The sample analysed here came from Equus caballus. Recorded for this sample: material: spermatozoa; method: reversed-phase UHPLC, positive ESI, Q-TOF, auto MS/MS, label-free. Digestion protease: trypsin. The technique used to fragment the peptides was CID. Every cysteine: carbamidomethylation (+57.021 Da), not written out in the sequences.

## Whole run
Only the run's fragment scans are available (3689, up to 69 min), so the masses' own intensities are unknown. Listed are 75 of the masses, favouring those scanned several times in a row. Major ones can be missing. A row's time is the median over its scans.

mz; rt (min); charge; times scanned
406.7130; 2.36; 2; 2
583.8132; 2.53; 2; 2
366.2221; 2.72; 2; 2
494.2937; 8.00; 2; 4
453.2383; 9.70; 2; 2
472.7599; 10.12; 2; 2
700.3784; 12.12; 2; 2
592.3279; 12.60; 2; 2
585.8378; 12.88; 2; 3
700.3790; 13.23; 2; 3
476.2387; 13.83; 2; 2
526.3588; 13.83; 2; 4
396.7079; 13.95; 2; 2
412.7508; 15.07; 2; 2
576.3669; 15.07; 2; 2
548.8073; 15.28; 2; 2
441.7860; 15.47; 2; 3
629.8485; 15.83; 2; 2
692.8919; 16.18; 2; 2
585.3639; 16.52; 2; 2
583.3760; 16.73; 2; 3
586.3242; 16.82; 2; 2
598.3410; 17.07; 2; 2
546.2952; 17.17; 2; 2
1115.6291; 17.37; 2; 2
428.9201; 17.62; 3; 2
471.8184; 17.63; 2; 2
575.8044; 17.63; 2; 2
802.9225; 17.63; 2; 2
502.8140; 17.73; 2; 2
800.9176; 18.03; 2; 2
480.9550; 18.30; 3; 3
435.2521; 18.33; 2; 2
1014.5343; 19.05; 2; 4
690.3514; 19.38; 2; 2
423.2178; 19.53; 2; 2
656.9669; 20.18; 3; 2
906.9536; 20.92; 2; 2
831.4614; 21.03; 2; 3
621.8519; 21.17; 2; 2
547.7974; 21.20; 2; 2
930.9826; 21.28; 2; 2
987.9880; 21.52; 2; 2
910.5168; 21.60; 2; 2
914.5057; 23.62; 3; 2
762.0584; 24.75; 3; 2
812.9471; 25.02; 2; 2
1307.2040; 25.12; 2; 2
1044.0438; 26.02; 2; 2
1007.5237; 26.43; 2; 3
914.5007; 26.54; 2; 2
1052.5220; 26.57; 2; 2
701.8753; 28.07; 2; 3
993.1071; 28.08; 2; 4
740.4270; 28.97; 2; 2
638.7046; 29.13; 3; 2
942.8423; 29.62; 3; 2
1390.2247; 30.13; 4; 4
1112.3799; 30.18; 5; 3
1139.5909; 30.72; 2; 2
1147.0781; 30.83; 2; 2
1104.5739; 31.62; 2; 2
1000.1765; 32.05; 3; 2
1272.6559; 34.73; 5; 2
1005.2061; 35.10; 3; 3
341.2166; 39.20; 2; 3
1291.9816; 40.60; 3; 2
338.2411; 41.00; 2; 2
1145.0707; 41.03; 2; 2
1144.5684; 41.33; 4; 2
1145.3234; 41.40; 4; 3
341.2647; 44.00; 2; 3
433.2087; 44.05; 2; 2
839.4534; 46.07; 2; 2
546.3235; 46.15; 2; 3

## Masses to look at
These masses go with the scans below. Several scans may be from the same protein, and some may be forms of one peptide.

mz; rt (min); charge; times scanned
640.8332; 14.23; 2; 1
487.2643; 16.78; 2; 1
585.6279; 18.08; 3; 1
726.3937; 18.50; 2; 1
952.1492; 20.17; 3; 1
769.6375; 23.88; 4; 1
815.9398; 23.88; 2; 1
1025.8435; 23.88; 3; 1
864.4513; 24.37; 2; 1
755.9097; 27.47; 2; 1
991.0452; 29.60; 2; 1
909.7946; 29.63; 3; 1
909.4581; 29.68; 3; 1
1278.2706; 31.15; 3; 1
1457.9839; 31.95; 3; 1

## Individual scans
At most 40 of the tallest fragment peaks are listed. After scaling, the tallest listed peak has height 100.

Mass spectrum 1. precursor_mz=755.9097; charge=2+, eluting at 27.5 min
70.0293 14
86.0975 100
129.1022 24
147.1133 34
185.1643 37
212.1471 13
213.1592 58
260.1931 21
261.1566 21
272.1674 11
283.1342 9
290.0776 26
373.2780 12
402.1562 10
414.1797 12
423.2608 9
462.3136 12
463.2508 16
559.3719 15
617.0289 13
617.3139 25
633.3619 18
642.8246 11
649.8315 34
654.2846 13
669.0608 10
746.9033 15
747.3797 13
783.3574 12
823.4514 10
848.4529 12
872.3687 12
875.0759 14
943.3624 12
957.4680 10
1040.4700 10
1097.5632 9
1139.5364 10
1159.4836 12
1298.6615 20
Ranked matches:
  LVLDLSCEVSLLK + a sodium ion in place of a proton (+21.982 Da) (site open) (0.90)
From: Zona pellucida binding protein (ZPBP, A0A3Q2GWC0)
Fragment matches:
70.0293 14 ?
86.0975 100 imm. L/I
129.1022 24 y1-H2O
147.1133 34 y1
185.1643 37 a2
212.1471 13 ?
213.1592 58 b2
260.1931 21 y2
261.1566 21 ?
272.1674 11 ?
283.1342 9 ?
290.0776 26 internal CE
373.2780 12 y3
402.1562 10 ?
414.1797 12 ?
423.2608 9 ?
462.3136 12 ?
463.2508 16 b4
559.3719 15 y5
617.0289 13 ?
617.3139 25 ?
633.3619 18 ?
642.8246 11 ?
649.8315 34 y11(2+)
654.2846 13 ?
669.0608 10 ?
746.9033 15 p-H2O(2+)
747.3797 13 ?
783.3574 12 ?
823.4514 10 ?
848.4529 12 y7
872.3687 12 ?
875.0759 14 ?
943.3624 12 ?
957.4680 10 ?
1040.4700 10 ?
1097.5632 9 ?
1139.5364 10 ?
1159.4836 12 ?
1298.6615 20 y11

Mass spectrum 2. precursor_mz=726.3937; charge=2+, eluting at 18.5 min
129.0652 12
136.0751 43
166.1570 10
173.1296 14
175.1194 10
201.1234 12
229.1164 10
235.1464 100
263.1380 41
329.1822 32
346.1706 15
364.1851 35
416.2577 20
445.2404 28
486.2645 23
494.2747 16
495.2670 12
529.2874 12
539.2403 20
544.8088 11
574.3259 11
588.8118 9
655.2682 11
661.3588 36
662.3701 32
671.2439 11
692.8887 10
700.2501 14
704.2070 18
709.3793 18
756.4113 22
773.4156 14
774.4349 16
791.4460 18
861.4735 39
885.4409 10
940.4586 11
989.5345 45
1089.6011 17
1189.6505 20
Ranked matches:
  YVTVQSISGTGALR (0.99)
From: Aspartate aminotransferase, mitochondrial (GOT2, P08907)
Fragment matches:
129.0652 12 internal GA
136.0751 43 imm. Y
166.1570 10 ?
173.1296 14 internal VT-CO
175.1194 10 y1
201.1234 12 internal VT
229.1164 10 ?
235.1464 100 a2
263.1380 41 b2
329.1822 32 internal TVQ
346.1706 15 b3-H2O
364.1851 35 b3
416.2577 20 y4
445.2404 28 b4-H2O
486.2645 23 y10-H2O(2+)
494.2747 16 ?
495.2670 12 y10(2+)
529.2874 12 ?
539.2403 20 ?
544.8088 11 y11(2+)
574.3259 11 y6
588.8118 9 ?
655.2682 11 ?
661.3588 36 y7
662.3701 32 ?
671.2439 11 ?
692.8887 10 ?
700.2501 14 ?
704.2070 18 ?
709.3793 18 ?
756.4113 22 ?
773.4156 14 b7-H2O
774.4349 16 y8
791.4460 18 ?
861.4735 39 y9
885.4409 10 ?
940.4586 11 ?
989.5345 45 y10
1089.6011 17 ?
1189.6505 20 y12

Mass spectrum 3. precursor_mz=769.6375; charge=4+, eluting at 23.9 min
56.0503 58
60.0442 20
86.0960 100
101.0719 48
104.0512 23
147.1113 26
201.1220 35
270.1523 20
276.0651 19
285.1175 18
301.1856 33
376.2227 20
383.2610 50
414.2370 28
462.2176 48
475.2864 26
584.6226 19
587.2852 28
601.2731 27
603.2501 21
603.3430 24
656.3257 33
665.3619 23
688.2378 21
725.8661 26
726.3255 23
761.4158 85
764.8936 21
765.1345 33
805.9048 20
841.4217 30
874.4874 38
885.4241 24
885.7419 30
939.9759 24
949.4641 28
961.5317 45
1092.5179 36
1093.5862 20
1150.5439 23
Ranked matches:
  CDNSHKTPFISPLLASQSMSIGTQVGTAK (0.90)
From: Acrosin-binding protein (ACRBP, A0A9L0R2I4)
Fragment matches:
56.0503 58 ?
60.0442 20 imm. S
86.0960 100 imm. L/I
101.0719 48 imm. Q
104.0512 23 imm. M
147.1113 26 y1
201.1220 35 y2-NH3
270.1523 20 ?
276.0651 19 b2
285.1175 18 ?
301.1856 33 y3-H2O
376.2227 20 y4
383.2610 50 ?
414.2370 28 ?
462.2176 48 b12(3+)
475.2864 26 y5
584.6226 19 ?
587.2852 28 ?
601.2731 27 ?
603.2501 21 ?
603.3430 24 y6
656.3257 33 ?
665.3619 23 ?
688.2378 21 ?
725.8661 26 ?
726.3255 23 ?
761.4158 85 y8
764.8936 21 ?
765.1345 33 p-H2O(4+)
805.9048 20 b14(2+)
841.4217 30 b15(2+)
874.4874 38 y9
885.4241 24 ?
885.7419 30 ?
939.9759 24 b17-H2O(2+)
949.4641 28 ?
961.5317 45 y10
1092.5179 36 b20-H2O(2+)
1093.5862 20 ?
1150.5439 23 ?

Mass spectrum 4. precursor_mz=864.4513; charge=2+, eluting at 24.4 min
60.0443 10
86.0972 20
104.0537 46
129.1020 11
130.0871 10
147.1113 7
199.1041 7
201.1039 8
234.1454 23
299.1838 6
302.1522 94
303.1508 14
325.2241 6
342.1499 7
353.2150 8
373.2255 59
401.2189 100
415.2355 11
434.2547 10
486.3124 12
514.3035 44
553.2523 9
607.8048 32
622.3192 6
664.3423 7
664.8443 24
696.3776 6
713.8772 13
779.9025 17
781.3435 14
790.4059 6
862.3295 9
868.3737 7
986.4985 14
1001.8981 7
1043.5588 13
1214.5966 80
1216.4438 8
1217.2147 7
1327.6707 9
Ranked matches:
  GLMVIPMHNLGMSISK (0.99)
From: ATP binding cassette subfamily A member 14 (ABCA14, F6UX18)
Fragment matches:
60.0443 10 imm. S
86.0972 20 imm. L/I
104.0537 46 imm. M
129.1020 11 y1-H2O
130.0871 10 y1-NH3
147.1113 7 y1
199.1041 7 ?
201.1039 8 ?
234.1454 23 y2
299.1838 6 ?
302.1522 94 b3
303.1508 14 ?
325.2241 6 ?
342.1499 7 ?
353.2150 8 ?
373.2255 59 a4
401.2189 100 b4
415.2355 11 ?
434.2547 10 y4
486.3124 12 ?
514.3035 44 b5
553.2523 9 ?
607.8048 32 y11(2+)
622.3192 6 y6
664.3423 7 y12(2+)
664.8443 24 ?
696.3776 6 ?
713.8772 13 y13(2+)
779.9025 17 ?
781.3435 14 ?
790.4059 6 ?
862.3295 9 ?
868.3737 7 ?
986.4985 14 y9
1001.8981 7 ?
1043.5588 13 ?
1214.5966 80 y11
1216.4438 8 ?
1217.2147 7 ?
1327.6707 9 y12

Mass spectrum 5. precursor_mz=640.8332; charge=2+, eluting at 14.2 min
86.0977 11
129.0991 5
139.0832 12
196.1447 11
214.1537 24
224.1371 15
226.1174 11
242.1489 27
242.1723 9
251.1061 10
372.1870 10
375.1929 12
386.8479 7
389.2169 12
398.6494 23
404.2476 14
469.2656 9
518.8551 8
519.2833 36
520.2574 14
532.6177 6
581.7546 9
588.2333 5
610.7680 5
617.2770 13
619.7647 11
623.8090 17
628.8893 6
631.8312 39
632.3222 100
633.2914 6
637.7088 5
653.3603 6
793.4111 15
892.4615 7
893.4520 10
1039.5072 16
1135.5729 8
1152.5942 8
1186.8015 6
Ranked matches:
  QLFMSGVNKEK (0.99)
From: ADP/ATP translocase (SLC25A31, F7DPW3)
Fragment matches:
86.0977 11 imm. L/I
129.0991 5 ?
139.0832 12 ?
196.1447 11 ?
214.1537 24 a2
224.1371 15 b2-H2O
226.1174 11 ?
242.1489 27 b2
242.1723 9 ?
251.1061 10 ?
372.1870 10 b3-NH3
375.1929 12 ?
386.8479 7 ?
389.2169 12 b3
398.6494 23 ?
404.2476 14 y3
469.2656 9 ?
518.8551 8 ?
519.2833 36 ?
520.2574 14 b4
532.6177 6 ?
581.7546 9 ?
588.2333 5 ?
610.7680 5 ?
617.2770 13 ?
619.7647 11 ?
623.8090 17 ?
628.8893 6 ?
631.8312 39 p-H2O(2+)
632.3222 100 p-NH3(2+)
633.2914 6 ?
637.7088 5 ?
653.3603 6 ?
793.4111 15 ?
892.4615 7 y8
893.4520 10 ?
1039.5072 16 y9
1135.5729 8 y10-NH3
1152.5942 8 y10
1186.8015 6 ?

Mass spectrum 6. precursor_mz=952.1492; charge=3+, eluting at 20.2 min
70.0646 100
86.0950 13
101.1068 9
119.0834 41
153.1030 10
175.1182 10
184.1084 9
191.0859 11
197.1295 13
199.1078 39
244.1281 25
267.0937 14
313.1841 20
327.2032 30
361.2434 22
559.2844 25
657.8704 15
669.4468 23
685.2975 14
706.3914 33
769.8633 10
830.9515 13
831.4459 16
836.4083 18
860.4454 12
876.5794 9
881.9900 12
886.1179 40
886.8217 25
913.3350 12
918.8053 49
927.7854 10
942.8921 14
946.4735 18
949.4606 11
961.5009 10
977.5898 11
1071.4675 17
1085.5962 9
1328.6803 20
Ranked matches:
  TPPQTCPMASMIKPPTQTRPAAMITK (0.60)
From: IQ domain-containing protein N (A0A9L0S995), if the peptide is right
Fragment matches:
70.0646 100 imm. P
86.0950 13 imm. L/I
101.1068 9 imm. K
119.0834 41 ?
153.1030 10 ?
175.1182 10 ?
184.1084 9 ?
191.0859 11 ?
197.1295 13 ?
199.1078 39 b2
244.1281 25 ?
267.0937 14 ?
313.1841 20 ?
327.2032 30 ?
361.2434 22 y3
559.2844 25 ?
657.8704 15 y12(2+)
669.4468 23 ?
685.2975 14 b6
706.3914 33 y13(2+)
769.8633 10 ?
830.9515 13 ?
831.4459 16 ?
836.4083 18 ?
860.4454 12 ?
876.5794 9 ?
881.9900 12 ?
886.1179 40 y24(3+)
886.8217 25 ?
913.3350 12 ?
918.8053 49 ?
927.7854 10 ?
942.8921 14 ?
946.4735 18 p-NH3(3+)
949.4606 11 ?
961.5009 10 ?
977.5898 11 ?
1071.4675 17 b10
1085.5962 9 y20(2+)
1328.6803 20 y24(2+)

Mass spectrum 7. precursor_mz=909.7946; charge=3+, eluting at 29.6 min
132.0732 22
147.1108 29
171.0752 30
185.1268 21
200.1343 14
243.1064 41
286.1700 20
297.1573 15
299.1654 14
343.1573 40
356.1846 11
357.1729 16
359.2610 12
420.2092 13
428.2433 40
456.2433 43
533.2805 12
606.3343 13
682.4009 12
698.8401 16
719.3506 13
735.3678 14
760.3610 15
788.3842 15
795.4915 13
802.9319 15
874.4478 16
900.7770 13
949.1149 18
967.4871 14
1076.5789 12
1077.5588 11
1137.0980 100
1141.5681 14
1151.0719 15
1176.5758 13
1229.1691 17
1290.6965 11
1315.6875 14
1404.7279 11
Ranked matches:
  NQIASPSKDYAFNTLTQLEMDLVK as its M+1 isotope (0.35)
From: Family with sequence similarity 209 member B (LOC100054838, F6TI23), if the peptide is right
Fragment matches:
132.0732 22 ?
147.1108 29 y1
171.0752 30 ?
185.1268 21 ?
200.1343 14 ?
243.1064 41 b2
286.1700 20 ?
297.1573 15 ?
299.1654 14 ?
343.1573 40 ?
356.1846 11 b3
357.1729 16 ?
359.2610 12 y3
420.2092 13 ?
428.2433 40 ?
456.2433 43 ?
533.2805 12 ?
606.3343 13 ?
682.4009 12 ?
698.8401 16 ?
719.3506 13 ?
735.3678 14 ?
760.3610 15 b14-H2O(2+)
788.3842 15 ?
795.4915 13 ?
802.9319 15 y14-H2O(2+)
874.4478 16 ?
900.7770 13 ?
949.1149 18 ?
967.4871 14 ?
1076.5789 12 y9
1077.5588 11 ?
1137.0980 100 ?
1141.5681 14 y20-H2O(2+)
1151.0719 15 ?
1176.5758 13 ?
1229.1691 17 ?
1290.6965 11 y11
1315.6875 14 ?
1404.7279 11 y12

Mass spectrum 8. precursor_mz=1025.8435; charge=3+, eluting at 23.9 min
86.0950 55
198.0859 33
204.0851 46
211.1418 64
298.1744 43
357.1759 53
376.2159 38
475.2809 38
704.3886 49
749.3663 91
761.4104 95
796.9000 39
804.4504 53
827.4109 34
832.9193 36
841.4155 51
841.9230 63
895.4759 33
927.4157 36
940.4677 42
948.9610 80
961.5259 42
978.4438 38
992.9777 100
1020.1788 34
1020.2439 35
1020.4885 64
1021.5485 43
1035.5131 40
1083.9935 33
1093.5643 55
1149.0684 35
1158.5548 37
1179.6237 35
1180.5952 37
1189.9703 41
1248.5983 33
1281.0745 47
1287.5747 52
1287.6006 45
The same neutral mass as scan 3, at another charge and at about the same time. Recurring here: scan 3's b15(2+), y4, y5, y8 and y10.
Ranked matches:
  CDNSHKTPFISPLLASQSMSIGTQVGTAK (0.90)
From: Acrosin-binding protein (ACRBP, A0A9L0R2I4)
Fragment matches:
86.0950 55 imm. L/I
198.0859 33 ?
204.0851 46 ?
211.1418 64 internal PL
298.1744 43 internal ISP
357.1759 53 ?
376.2159 38 y4
475.2809 38 y5
704.3886 49 y7
749.3663 91 ?
761.4104 95 y8
796.9000 39 b14-H2O(2+)
804.4504 53 ?
827.4109 34 ?
832.9193 36 ?
841.4155 51 b15(2+)
841.9230 63 b15(2+) isotope
895.4759 33 ?
927.4157 36 ?
940.4677 42 ?
948.9610 80 b17(2+)
961.5259 42 y10
978.4438 38 ?
992.9777 100 ?
1020.1788 34 ?
1020.2439 35 ?
1020.4885 64 ?
1021.5485 43 ?
1035.5131 40 ?
1083.9935 33 ?
1093.5643 55 ?
1149.0684 35 ?
1158.5548 37 ?
1179.6237 35 ?
1180.5952 37 ?
1189.9703 41 ?
1248.5983 33 ?
1281.0745 47 ?
1287.5747 52 b11
1287.6006 45 ?

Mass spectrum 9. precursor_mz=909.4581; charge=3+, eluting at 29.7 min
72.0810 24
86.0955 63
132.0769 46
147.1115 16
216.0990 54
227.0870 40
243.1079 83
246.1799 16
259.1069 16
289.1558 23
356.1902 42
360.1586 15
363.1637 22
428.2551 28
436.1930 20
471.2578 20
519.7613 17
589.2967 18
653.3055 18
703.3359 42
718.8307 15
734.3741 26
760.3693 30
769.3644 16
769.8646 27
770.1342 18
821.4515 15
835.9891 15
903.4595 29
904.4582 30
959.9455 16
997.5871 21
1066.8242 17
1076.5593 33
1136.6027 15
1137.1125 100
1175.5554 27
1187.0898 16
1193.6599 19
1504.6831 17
Ranked matches:
  NQIASPSKDYAFNTLTQLEMDLVK (0.90)
From: Family with sequence similarity 209 member B (LOC100054838, F6TI23)
Fragment matches:
72.0810 24 imm. V
86.0955 63 imm. L/I
132.0769 46 ?
147.1115 16 y1
216.0990 54 ?
227.0870 40 ?
243.1079 83 b2
246.1799 16 y2
259.1069 16 ?
289.1558 23 ?
356.1902 42 b3
360.1586 15 internal MDL
363.1637 22 internal FNT
428.2551 28 ?
436.1930 20 ?
471.2578 20 ?
519.7613 17 ?
589.2967 18 ?
653.3055 18 b12-NH3(2+)
703.3359 42 ?
718.8307 15 b13(2+)
734.3741 26 y6
760.3693 30 ?
769.3644 16 b14(2+)
769.8646 27 b14(2+) isotope
770.1342 18 ?
821.4515 15 ?
835.9891 15 ?
903.4595 29 p-H2O(3+)
904.4582 30 ?
959.9455 16 ?
997.5871 21 ?
1066.8242 17 ?
1076.5593 33 y9
1136.6027 15 ?
1137.1125 100 ?
1175.5554 27 b11
1187.0898 16 ?
1193.6599 19 ?
1504.6831 17 ?

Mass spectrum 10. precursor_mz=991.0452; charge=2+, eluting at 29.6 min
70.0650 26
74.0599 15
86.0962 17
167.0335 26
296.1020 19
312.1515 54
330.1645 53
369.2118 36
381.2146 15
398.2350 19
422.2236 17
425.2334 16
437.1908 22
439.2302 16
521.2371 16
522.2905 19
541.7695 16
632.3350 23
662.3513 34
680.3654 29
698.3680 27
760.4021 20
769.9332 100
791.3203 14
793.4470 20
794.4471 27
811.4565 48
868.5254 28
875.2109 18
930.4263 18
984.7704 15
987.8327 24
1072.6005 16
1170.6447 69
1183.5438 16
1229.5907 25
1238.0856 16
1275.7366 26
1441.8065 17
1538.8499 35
Ranked matches:
  ELSLPSAIPTVLQLTDQR (0.90)
From: Family with sequence similarity 205 member A (LOC100064958, F7B2N0)
Fragment matches:
70.0650 26 imm. P
74.0599 15 imm. T
86.0962 17 imm. L/I
167.0335 26 ?
296.1020 19 ?
312.1515 54 b3-H2O
330.1645 53 b3
369.2118 36 internal LPSA
381.2146 15 ?
398.2350 19 ?
422.2236 17 ?
425.2334 16 b4-H2O
437.1908 22 ?
439.2302 16 ?
521.2371 16 ?
522.2905 19 b5-H2O
541.7695 16 ?
632.3350 23 y5
662.3513 34 ?
680.3654 29 b7-H2O
698.3680 27 b7
760.4021 20 y6
769.9332 100 y14(2+)
791.3203 14 ?
793.4470 20 b8-H2O
794.4471 27 ?
811.4565 48 b8
868.5254 28 ?
875.2109 18 ?
930.4263 18 ?
984.7704 15 ?
987.8327 24 ?
1072.6005 16 ?
1170.6447 69 y10
1183.5438 16 ?
1229.5907 25 ?
1238.0856 16 ?
1275.7366 26 ?
1441.8065 17 y13
1538.8499 35 y14

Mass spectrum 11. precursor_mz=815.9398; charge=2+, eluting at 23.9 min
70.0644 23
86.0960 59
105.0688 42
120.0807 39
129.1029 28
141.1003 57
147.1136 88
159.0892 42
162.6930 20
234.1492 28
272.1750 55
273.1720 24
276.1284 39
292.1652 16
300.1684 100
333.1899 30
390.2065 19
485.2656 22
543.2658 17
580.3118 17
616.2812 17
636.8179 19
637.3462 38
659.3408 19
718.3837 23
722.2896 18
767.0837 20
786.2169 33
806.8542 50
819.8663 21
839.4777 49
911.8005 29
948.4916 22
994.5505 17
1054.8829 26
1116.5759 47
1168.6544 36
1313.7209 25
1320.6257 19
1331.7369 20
Ranked matches:
  LWYTLDRPPVGWK (0.99)
From: NADH-cytochrome b5 reductase (CYB5R2, A0A9L0TM57)
Fragment matches:
70.0644 23 imm. P
86.0960 59 imm. L/I
105.0688 42 ?
120.0807 39 ?
129.1029 28 y1-H2O
141.1003 57 ?
147.1136 88 y1
159.0892 42 imm. W
162.6930 20 ?
234.1492 28 ?
272.1750 55 a2
273.1720 24 ?
276.1284 39 ?
292.1652 16 ?
300.1684 100 b2
333.1899 30 y2
390.2065 19 y3
485.2656 22 ?
543.2658 17 ?
580.3118 17 ?
616.2812 17 ?
636.8179 19 ?
637.3462 38 ?
659.3408 19 ?
718.3837 23 ?
722.2896 18 ?
767.0837 20 ?
786.2169 33 ?
806.8542 50 ?
819.8663 21 ?
839.4777 49 y7
911.8005 29 ?
948.4916 22 b7
994.5505 17 ?
1054.8829 26 ?
1116.5759 47 ?
1168.6544 36 y10
1313.7209 25 y11-H2O
1320.6257 19 ?
1331.7369 20 y11

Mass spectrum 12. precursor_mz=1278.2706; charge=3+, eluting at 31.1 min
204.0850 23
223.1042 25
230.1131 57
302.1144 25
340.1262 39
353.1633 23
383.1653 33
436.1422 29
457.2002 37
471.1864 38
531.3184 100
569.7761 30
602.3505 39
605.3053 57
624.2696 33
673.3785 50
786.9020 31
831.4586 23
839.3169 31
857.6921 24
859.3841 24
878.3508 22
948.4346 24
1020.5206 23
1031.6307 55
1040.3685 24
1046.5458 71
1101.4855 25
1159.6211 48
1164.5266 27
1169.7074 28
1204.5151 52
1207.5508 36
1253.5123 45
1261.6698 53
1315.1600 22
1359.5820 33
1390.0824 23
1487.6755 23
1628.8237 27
Ranked matches:
  GTNQPFDVSAFNASYSDSGLFGFYTISQSAAAGDVIK (0.60)
From: Cytochrome b-c1 complex subunit 2, mitochondrial (K9K4B9), if the peptide is right
Fragment matches:
204.0850 23 ?
223.1042 25 ?
230.1131 57 internal SAA
302.1144 25 ?
340.1262 39 ?
353.1633 23 ?
383.1653 33 b4-H2O
436.1422 29 ?
457.2002 37 ?
471.1864 38 ?
531.3184 100 y5
569.7761 30 ?
602.3505 39 y6
605.3053 57 ?
624.2696 33 ?
673.3785 50 y7
786.9020 31 ?
831.4586 23 y9
839.3169 31 ?
857.6921 24 ?
859.3841 24 b8
878.3508 22 ?
948.4346 24 ?
1020.5206 23 ?
1031.6307 55 ?
1040.3685 24 ?
1046.5458 71 y11
1101.4855 25 ?
1159.6211 48 y12
1164.5266 27 b11
1169.7074 28 ?
1204.5151 52 ?
1207.5508 36 ?
1253.5123 45 ?
1261.6698 53 ?
1315.1600 22 ?
1359.5820 33 ?
1390.0824 23 ?
1487.6755 23 ?
1628.8237 27 ?

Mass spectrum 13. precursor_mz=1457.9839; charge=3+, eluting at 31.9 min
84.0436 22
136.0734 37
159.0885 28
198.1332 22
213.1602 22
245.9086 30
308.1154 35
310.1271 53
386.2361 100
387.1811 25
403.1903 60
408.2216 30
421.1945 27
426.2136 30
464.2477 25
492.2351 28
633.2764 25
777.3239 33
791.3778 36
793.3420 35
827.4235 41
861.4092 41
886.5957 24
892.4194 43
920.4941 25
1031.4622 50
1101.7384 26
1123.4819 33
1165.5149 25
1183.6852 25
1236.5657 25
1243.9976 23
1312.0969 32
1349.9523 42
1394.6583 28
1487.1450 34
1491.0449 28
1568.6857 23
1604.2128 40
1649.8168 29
Ranked matches:
  GYSLADWVCLAYYTSGFNTAAVDHEADGSTNN(deam)GIFQVNSR (0.50)
  GYSLADWVCLAYYTSGFNTAAVDHEADGSTN(deam)NGIFQVNSR (0.10)
Same sequence; the site is what is uncertain.
From: Sperm acrosome membrane-associated protein 3 (SPACA3, F7AAD0), if the peptide is right
Fragment matches for the leading candidate:
84.0436 22 imm. E-H2O
136.0734 37 imm. Y
159.0885 28 imm. W
198.1332 22 ?
213.1602 22 ?
245.9086 30 ?
308.1154 35 ?
310.1271 53 ?
386.2361 100 ?
387.1811 25 ?
403.1903 60 b4-H2O
408.2216 30 ?
421.1945 27 ?
426.2136 30 ?
464.2477 25 a5
492.2351 28 b5
633.2764 25 ?
777.3239 33 ?
791.3778 36 ?
793.3420 35 b7
827.4235 41 ?
861.4092 41 ?
886.5957 24 ?
892.4194 43 b8
920.4941 25 y8
1031.4622 50 ?
1101.7384 26 ?
1123.4819 33 ?
1165.5149 25 b10
1183.6852 25 ?
1236.5657 25 b11
1243.9976 23 ?
1312.0969 32 ?
1349.9523 42 ?
1394.6583 28 y13
1487.1450 34 y28(2+)
1491.0449 28 ?
1568.6857 23 y29(2+)
1604.2128 40 y30(2+)
1649.8168 29 ?

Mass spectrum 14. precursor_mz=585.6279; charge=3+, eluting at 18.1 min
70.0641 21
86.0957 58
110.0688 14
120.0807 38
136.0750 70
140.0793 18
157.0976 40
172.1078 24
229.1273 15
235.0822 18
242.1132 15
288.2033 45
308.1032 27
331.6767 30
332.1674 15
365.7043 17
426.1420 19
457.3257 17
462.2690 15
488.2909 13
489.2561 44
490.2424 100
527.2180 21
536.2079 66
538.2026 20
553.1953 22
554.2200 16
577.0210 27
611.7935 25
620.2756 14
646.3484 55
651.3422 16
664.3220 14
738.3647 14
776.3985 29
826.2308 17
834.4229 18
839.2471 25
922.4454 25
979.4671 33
Ranked matches:
  NHPLNSIGPSSVETFR (0.90)
From: DnaJ homolog subfamily B member 13 (DNAJB13, F7ADS6)
Fragment matches:
70.0641 21 imm. P
86.0957 58 imm. L/I
110.0688 14 imm. H
120.0807 38 imm. F
136.0750 70 ?
140.0793 18 ?
157.0976 40 ?
172.1078 24 ?
229.1273 15 ?
235.0822 18 b2-NH3
242.1132 15 internal GPS
288.2033 45 ?
308.1032 27 ?
331.6767 30 ?
332.1674 15 b6(2+)
365.7043 17 ?
426.1420 19 ?
457.3257 17 ?
462.2690 15 ?
488.2909 13 ?
489.2561 44 ?
490.2424 100 y9(2+)
527.2180 21 ?
536.2079 66 ?
538.2026 20 ?
553.1953 22 ?
554.2200 16 ?
577.0210 27 ?
611.7935 25 ?
620.2756 14 ?
646.3484 55 ?
651.3422 16 y5
664.3220 14 ?
738.3647 14 y6
776.3985 29 b7
826.2308 17 ?
834.4229 18 ?
839.2471 25 ?
922.4454 25 y8
979.4671 33 y9

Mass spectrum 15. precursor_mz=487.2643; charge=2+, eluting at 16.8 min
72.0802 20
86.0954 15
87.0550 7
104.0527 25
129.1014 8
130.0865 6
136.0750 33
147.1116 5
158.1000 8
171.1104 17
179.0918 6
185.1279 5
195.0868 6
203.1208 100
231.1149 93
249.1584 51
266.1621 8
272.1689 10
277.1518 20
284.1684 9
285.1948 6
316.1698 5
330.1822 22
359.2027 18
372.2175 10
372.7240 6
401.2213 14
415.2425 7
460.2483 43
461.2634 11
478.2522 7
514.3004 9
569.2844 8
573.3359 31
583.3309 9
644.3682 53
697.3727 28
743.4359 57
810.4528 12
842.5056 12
Ranked matches:
  YINIWHK (0.99)
From: IZUMO family member 4 (IZUMO4, F6XSJ6)
Fragment matches:
72.0802 20 ?
86.0954 15 imm. L/I
87.0550 7 imm. N
104.0527 25 ?
129.1014 8 y1-H2O
130.0865 6 y1-NH3
136.0750 33 imm. Y
147.1116 5 y1
158.1000 8 ?
171.1104 17 ?
179.0918 6 ?
185.1279 5 ?
195.0868 6 ?
203.1208 100 ?
231.1149 93 ?
249.1584 51 a2
266.1621 8 ?
272.1689 10 ?
277.1518 20 b2
284.1684 9 y2
285.1948 6 ?
316.1698 5 ?
330.1822 22 ?
359.2027 18 ?
372.2175 10 ?
372.7240 6 ?
401.2213 14 ?
415.2425 7 ?
460.2483 43 ?
461.2634 11 ?
478.2522 7 p-H2O(2+)
514.3004 9 ?
569.2844 8 ?
573.3359 31 ?
583.3309 9 y4
644.3682 53 ?
697.3727 28 y5
743.4359 57 ?
810.4528 12 y6
842.5056 12 ?

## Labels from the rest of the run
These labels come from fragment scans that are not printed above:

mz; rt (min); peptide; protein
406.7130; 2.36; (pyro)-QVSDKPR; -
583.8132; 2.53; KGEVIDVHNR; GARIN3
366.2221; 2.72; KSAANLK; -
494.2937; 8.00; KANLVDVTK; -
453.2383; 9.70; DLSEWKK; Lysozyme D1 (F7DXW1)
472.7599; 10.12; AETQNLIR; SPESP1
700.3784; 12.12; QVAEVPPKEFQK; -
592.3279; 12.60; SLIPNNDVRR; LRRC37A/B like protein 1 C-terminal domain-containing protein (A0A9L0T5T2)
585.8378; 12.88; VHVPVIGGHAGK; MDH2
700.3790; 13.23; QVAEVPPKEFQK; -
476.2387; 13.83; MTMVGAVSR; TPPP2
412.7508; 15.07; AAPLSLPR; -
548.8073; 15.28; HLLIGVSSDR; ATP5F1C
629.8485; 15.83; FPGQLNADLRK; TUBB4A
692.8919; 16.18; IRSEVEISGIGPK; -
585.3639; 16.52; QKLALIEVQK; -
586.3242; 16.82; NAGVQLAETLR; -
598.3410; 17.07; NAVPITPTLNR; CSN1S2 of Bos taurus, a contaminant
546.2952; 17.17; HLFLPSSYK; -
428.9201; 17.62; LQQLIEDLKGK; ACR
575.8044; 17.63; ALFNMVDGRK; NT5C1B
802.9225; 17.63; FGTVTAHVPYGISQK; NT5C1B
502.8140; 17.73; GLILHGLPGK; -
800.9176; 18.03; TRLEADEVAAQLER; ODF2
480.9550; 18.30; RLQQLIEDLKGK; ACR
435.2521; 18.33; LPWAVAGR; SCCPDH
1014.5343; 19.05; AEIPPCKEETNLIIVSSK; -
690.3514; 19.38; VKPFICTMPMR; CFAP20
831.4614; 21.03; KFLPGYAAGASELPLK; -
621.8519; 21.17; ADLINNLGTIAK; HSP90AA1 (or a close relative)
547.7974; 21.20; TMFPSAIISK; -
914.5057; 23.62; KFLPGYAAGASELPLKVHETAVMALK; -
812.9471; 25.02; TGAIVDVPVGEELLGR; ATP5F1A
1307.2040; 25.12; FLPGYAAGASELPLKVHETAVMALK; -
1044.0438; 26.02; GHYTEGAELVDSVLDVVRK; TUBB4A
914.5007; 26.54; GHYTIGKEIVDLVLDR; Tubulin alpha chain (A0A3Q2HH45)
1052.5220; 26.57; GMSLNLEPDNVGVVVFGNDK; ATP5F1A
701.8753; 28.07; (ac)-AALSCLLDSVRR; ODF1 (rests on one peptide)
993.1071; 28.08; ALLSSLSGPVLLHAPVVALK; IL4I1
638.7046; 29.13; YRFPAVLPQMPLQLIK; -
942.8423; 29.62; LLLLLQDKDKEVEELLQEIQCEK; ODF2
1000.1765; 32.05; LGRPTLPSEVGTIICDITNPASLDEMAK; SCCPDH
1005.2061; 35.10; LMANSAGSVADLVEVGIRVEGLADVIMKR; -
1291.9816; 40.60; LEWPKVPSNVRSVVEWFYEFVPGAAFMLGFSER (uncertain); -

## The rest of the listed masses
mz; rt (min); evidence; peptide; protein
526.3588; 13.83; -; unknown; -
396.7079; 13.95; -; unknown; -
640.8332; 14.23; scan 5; QLFMSGVNKEK; SLC25A31
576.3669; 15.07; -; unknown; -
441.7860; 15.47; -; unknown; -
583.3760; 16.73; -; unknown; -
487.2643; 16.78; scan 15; YINIWHK; IZUMO4
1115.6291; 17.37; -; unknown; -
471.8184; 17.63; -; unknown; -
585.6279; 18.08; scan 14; NHPLNSIGPSSVETFR; DNAJB13
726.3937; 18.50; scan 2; YVTVQSISGTGALR; GOT2
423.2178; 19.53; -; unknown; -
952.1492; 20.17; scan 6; TPPQTCPMASMIKPPTQTRPAAMITK (uncertain); IQ domain-containing protein N (A0A9L0S995), if the peptide is right
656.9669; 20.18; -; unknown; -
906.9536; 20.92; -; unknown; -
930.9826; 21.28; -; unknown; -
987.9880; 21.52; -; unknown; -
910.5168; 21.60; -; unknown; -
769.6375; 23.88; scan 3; CDNSHKTPFISPLLASQSMSIGTQVGTAK; ACRBP
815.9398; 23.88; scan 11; LWYTLDRPPVGWK; CYB5R2
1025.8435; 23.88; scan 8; CDNSHKTPFISPLLASQSMSIGTQVGTAK; ACRBP
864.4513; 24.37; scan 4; GLMVIPMHNLGMSISK; ABCA14
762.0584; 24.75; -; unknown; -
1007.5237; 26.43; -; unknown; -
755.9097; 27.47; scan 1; LVLDLSCEVSLLK, carrying a sodium ion in place of a proton (+21.982 Da) at an undetermined site; ZPBP
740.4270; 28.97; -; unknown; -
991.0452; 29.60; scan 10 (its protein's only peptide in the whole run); ELSLPSAIPTVLQLTDQR; Family with sequence similarity 205 member A (F7B2N0) (rests on one peptide)
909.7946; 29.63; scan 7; NQIASPSKDYAFNTLTQLEMDLVK as its M+1 isotope (only a guess); Family with sequence similarity 209 member B (F6TI23), if the peptide is right
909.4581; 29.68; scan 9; NQIASPSKDYAFNTLTQLEMDLVK; Family with sequence similarity 209 member B (F6TI23)
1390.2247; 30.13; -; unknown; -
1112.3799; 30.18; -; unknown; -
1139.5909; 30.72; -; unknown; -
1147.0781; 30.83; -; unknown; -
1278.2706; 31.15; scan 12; GTNQPFDVSAFNASYSDSGLFGFYTISQSAAAGDVIK (uncertain); Cytochrome b-c1 complex subunit 2, mitochondrial (K9K4B9), if the peptide is right
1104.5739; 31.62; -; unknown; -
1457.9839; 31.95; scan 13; GYSLADWVCLAYYTSGFNTAAVDHEADGSTNN(deam)GIFQVNSR (uncertain); SPACA3, if the peptide is right
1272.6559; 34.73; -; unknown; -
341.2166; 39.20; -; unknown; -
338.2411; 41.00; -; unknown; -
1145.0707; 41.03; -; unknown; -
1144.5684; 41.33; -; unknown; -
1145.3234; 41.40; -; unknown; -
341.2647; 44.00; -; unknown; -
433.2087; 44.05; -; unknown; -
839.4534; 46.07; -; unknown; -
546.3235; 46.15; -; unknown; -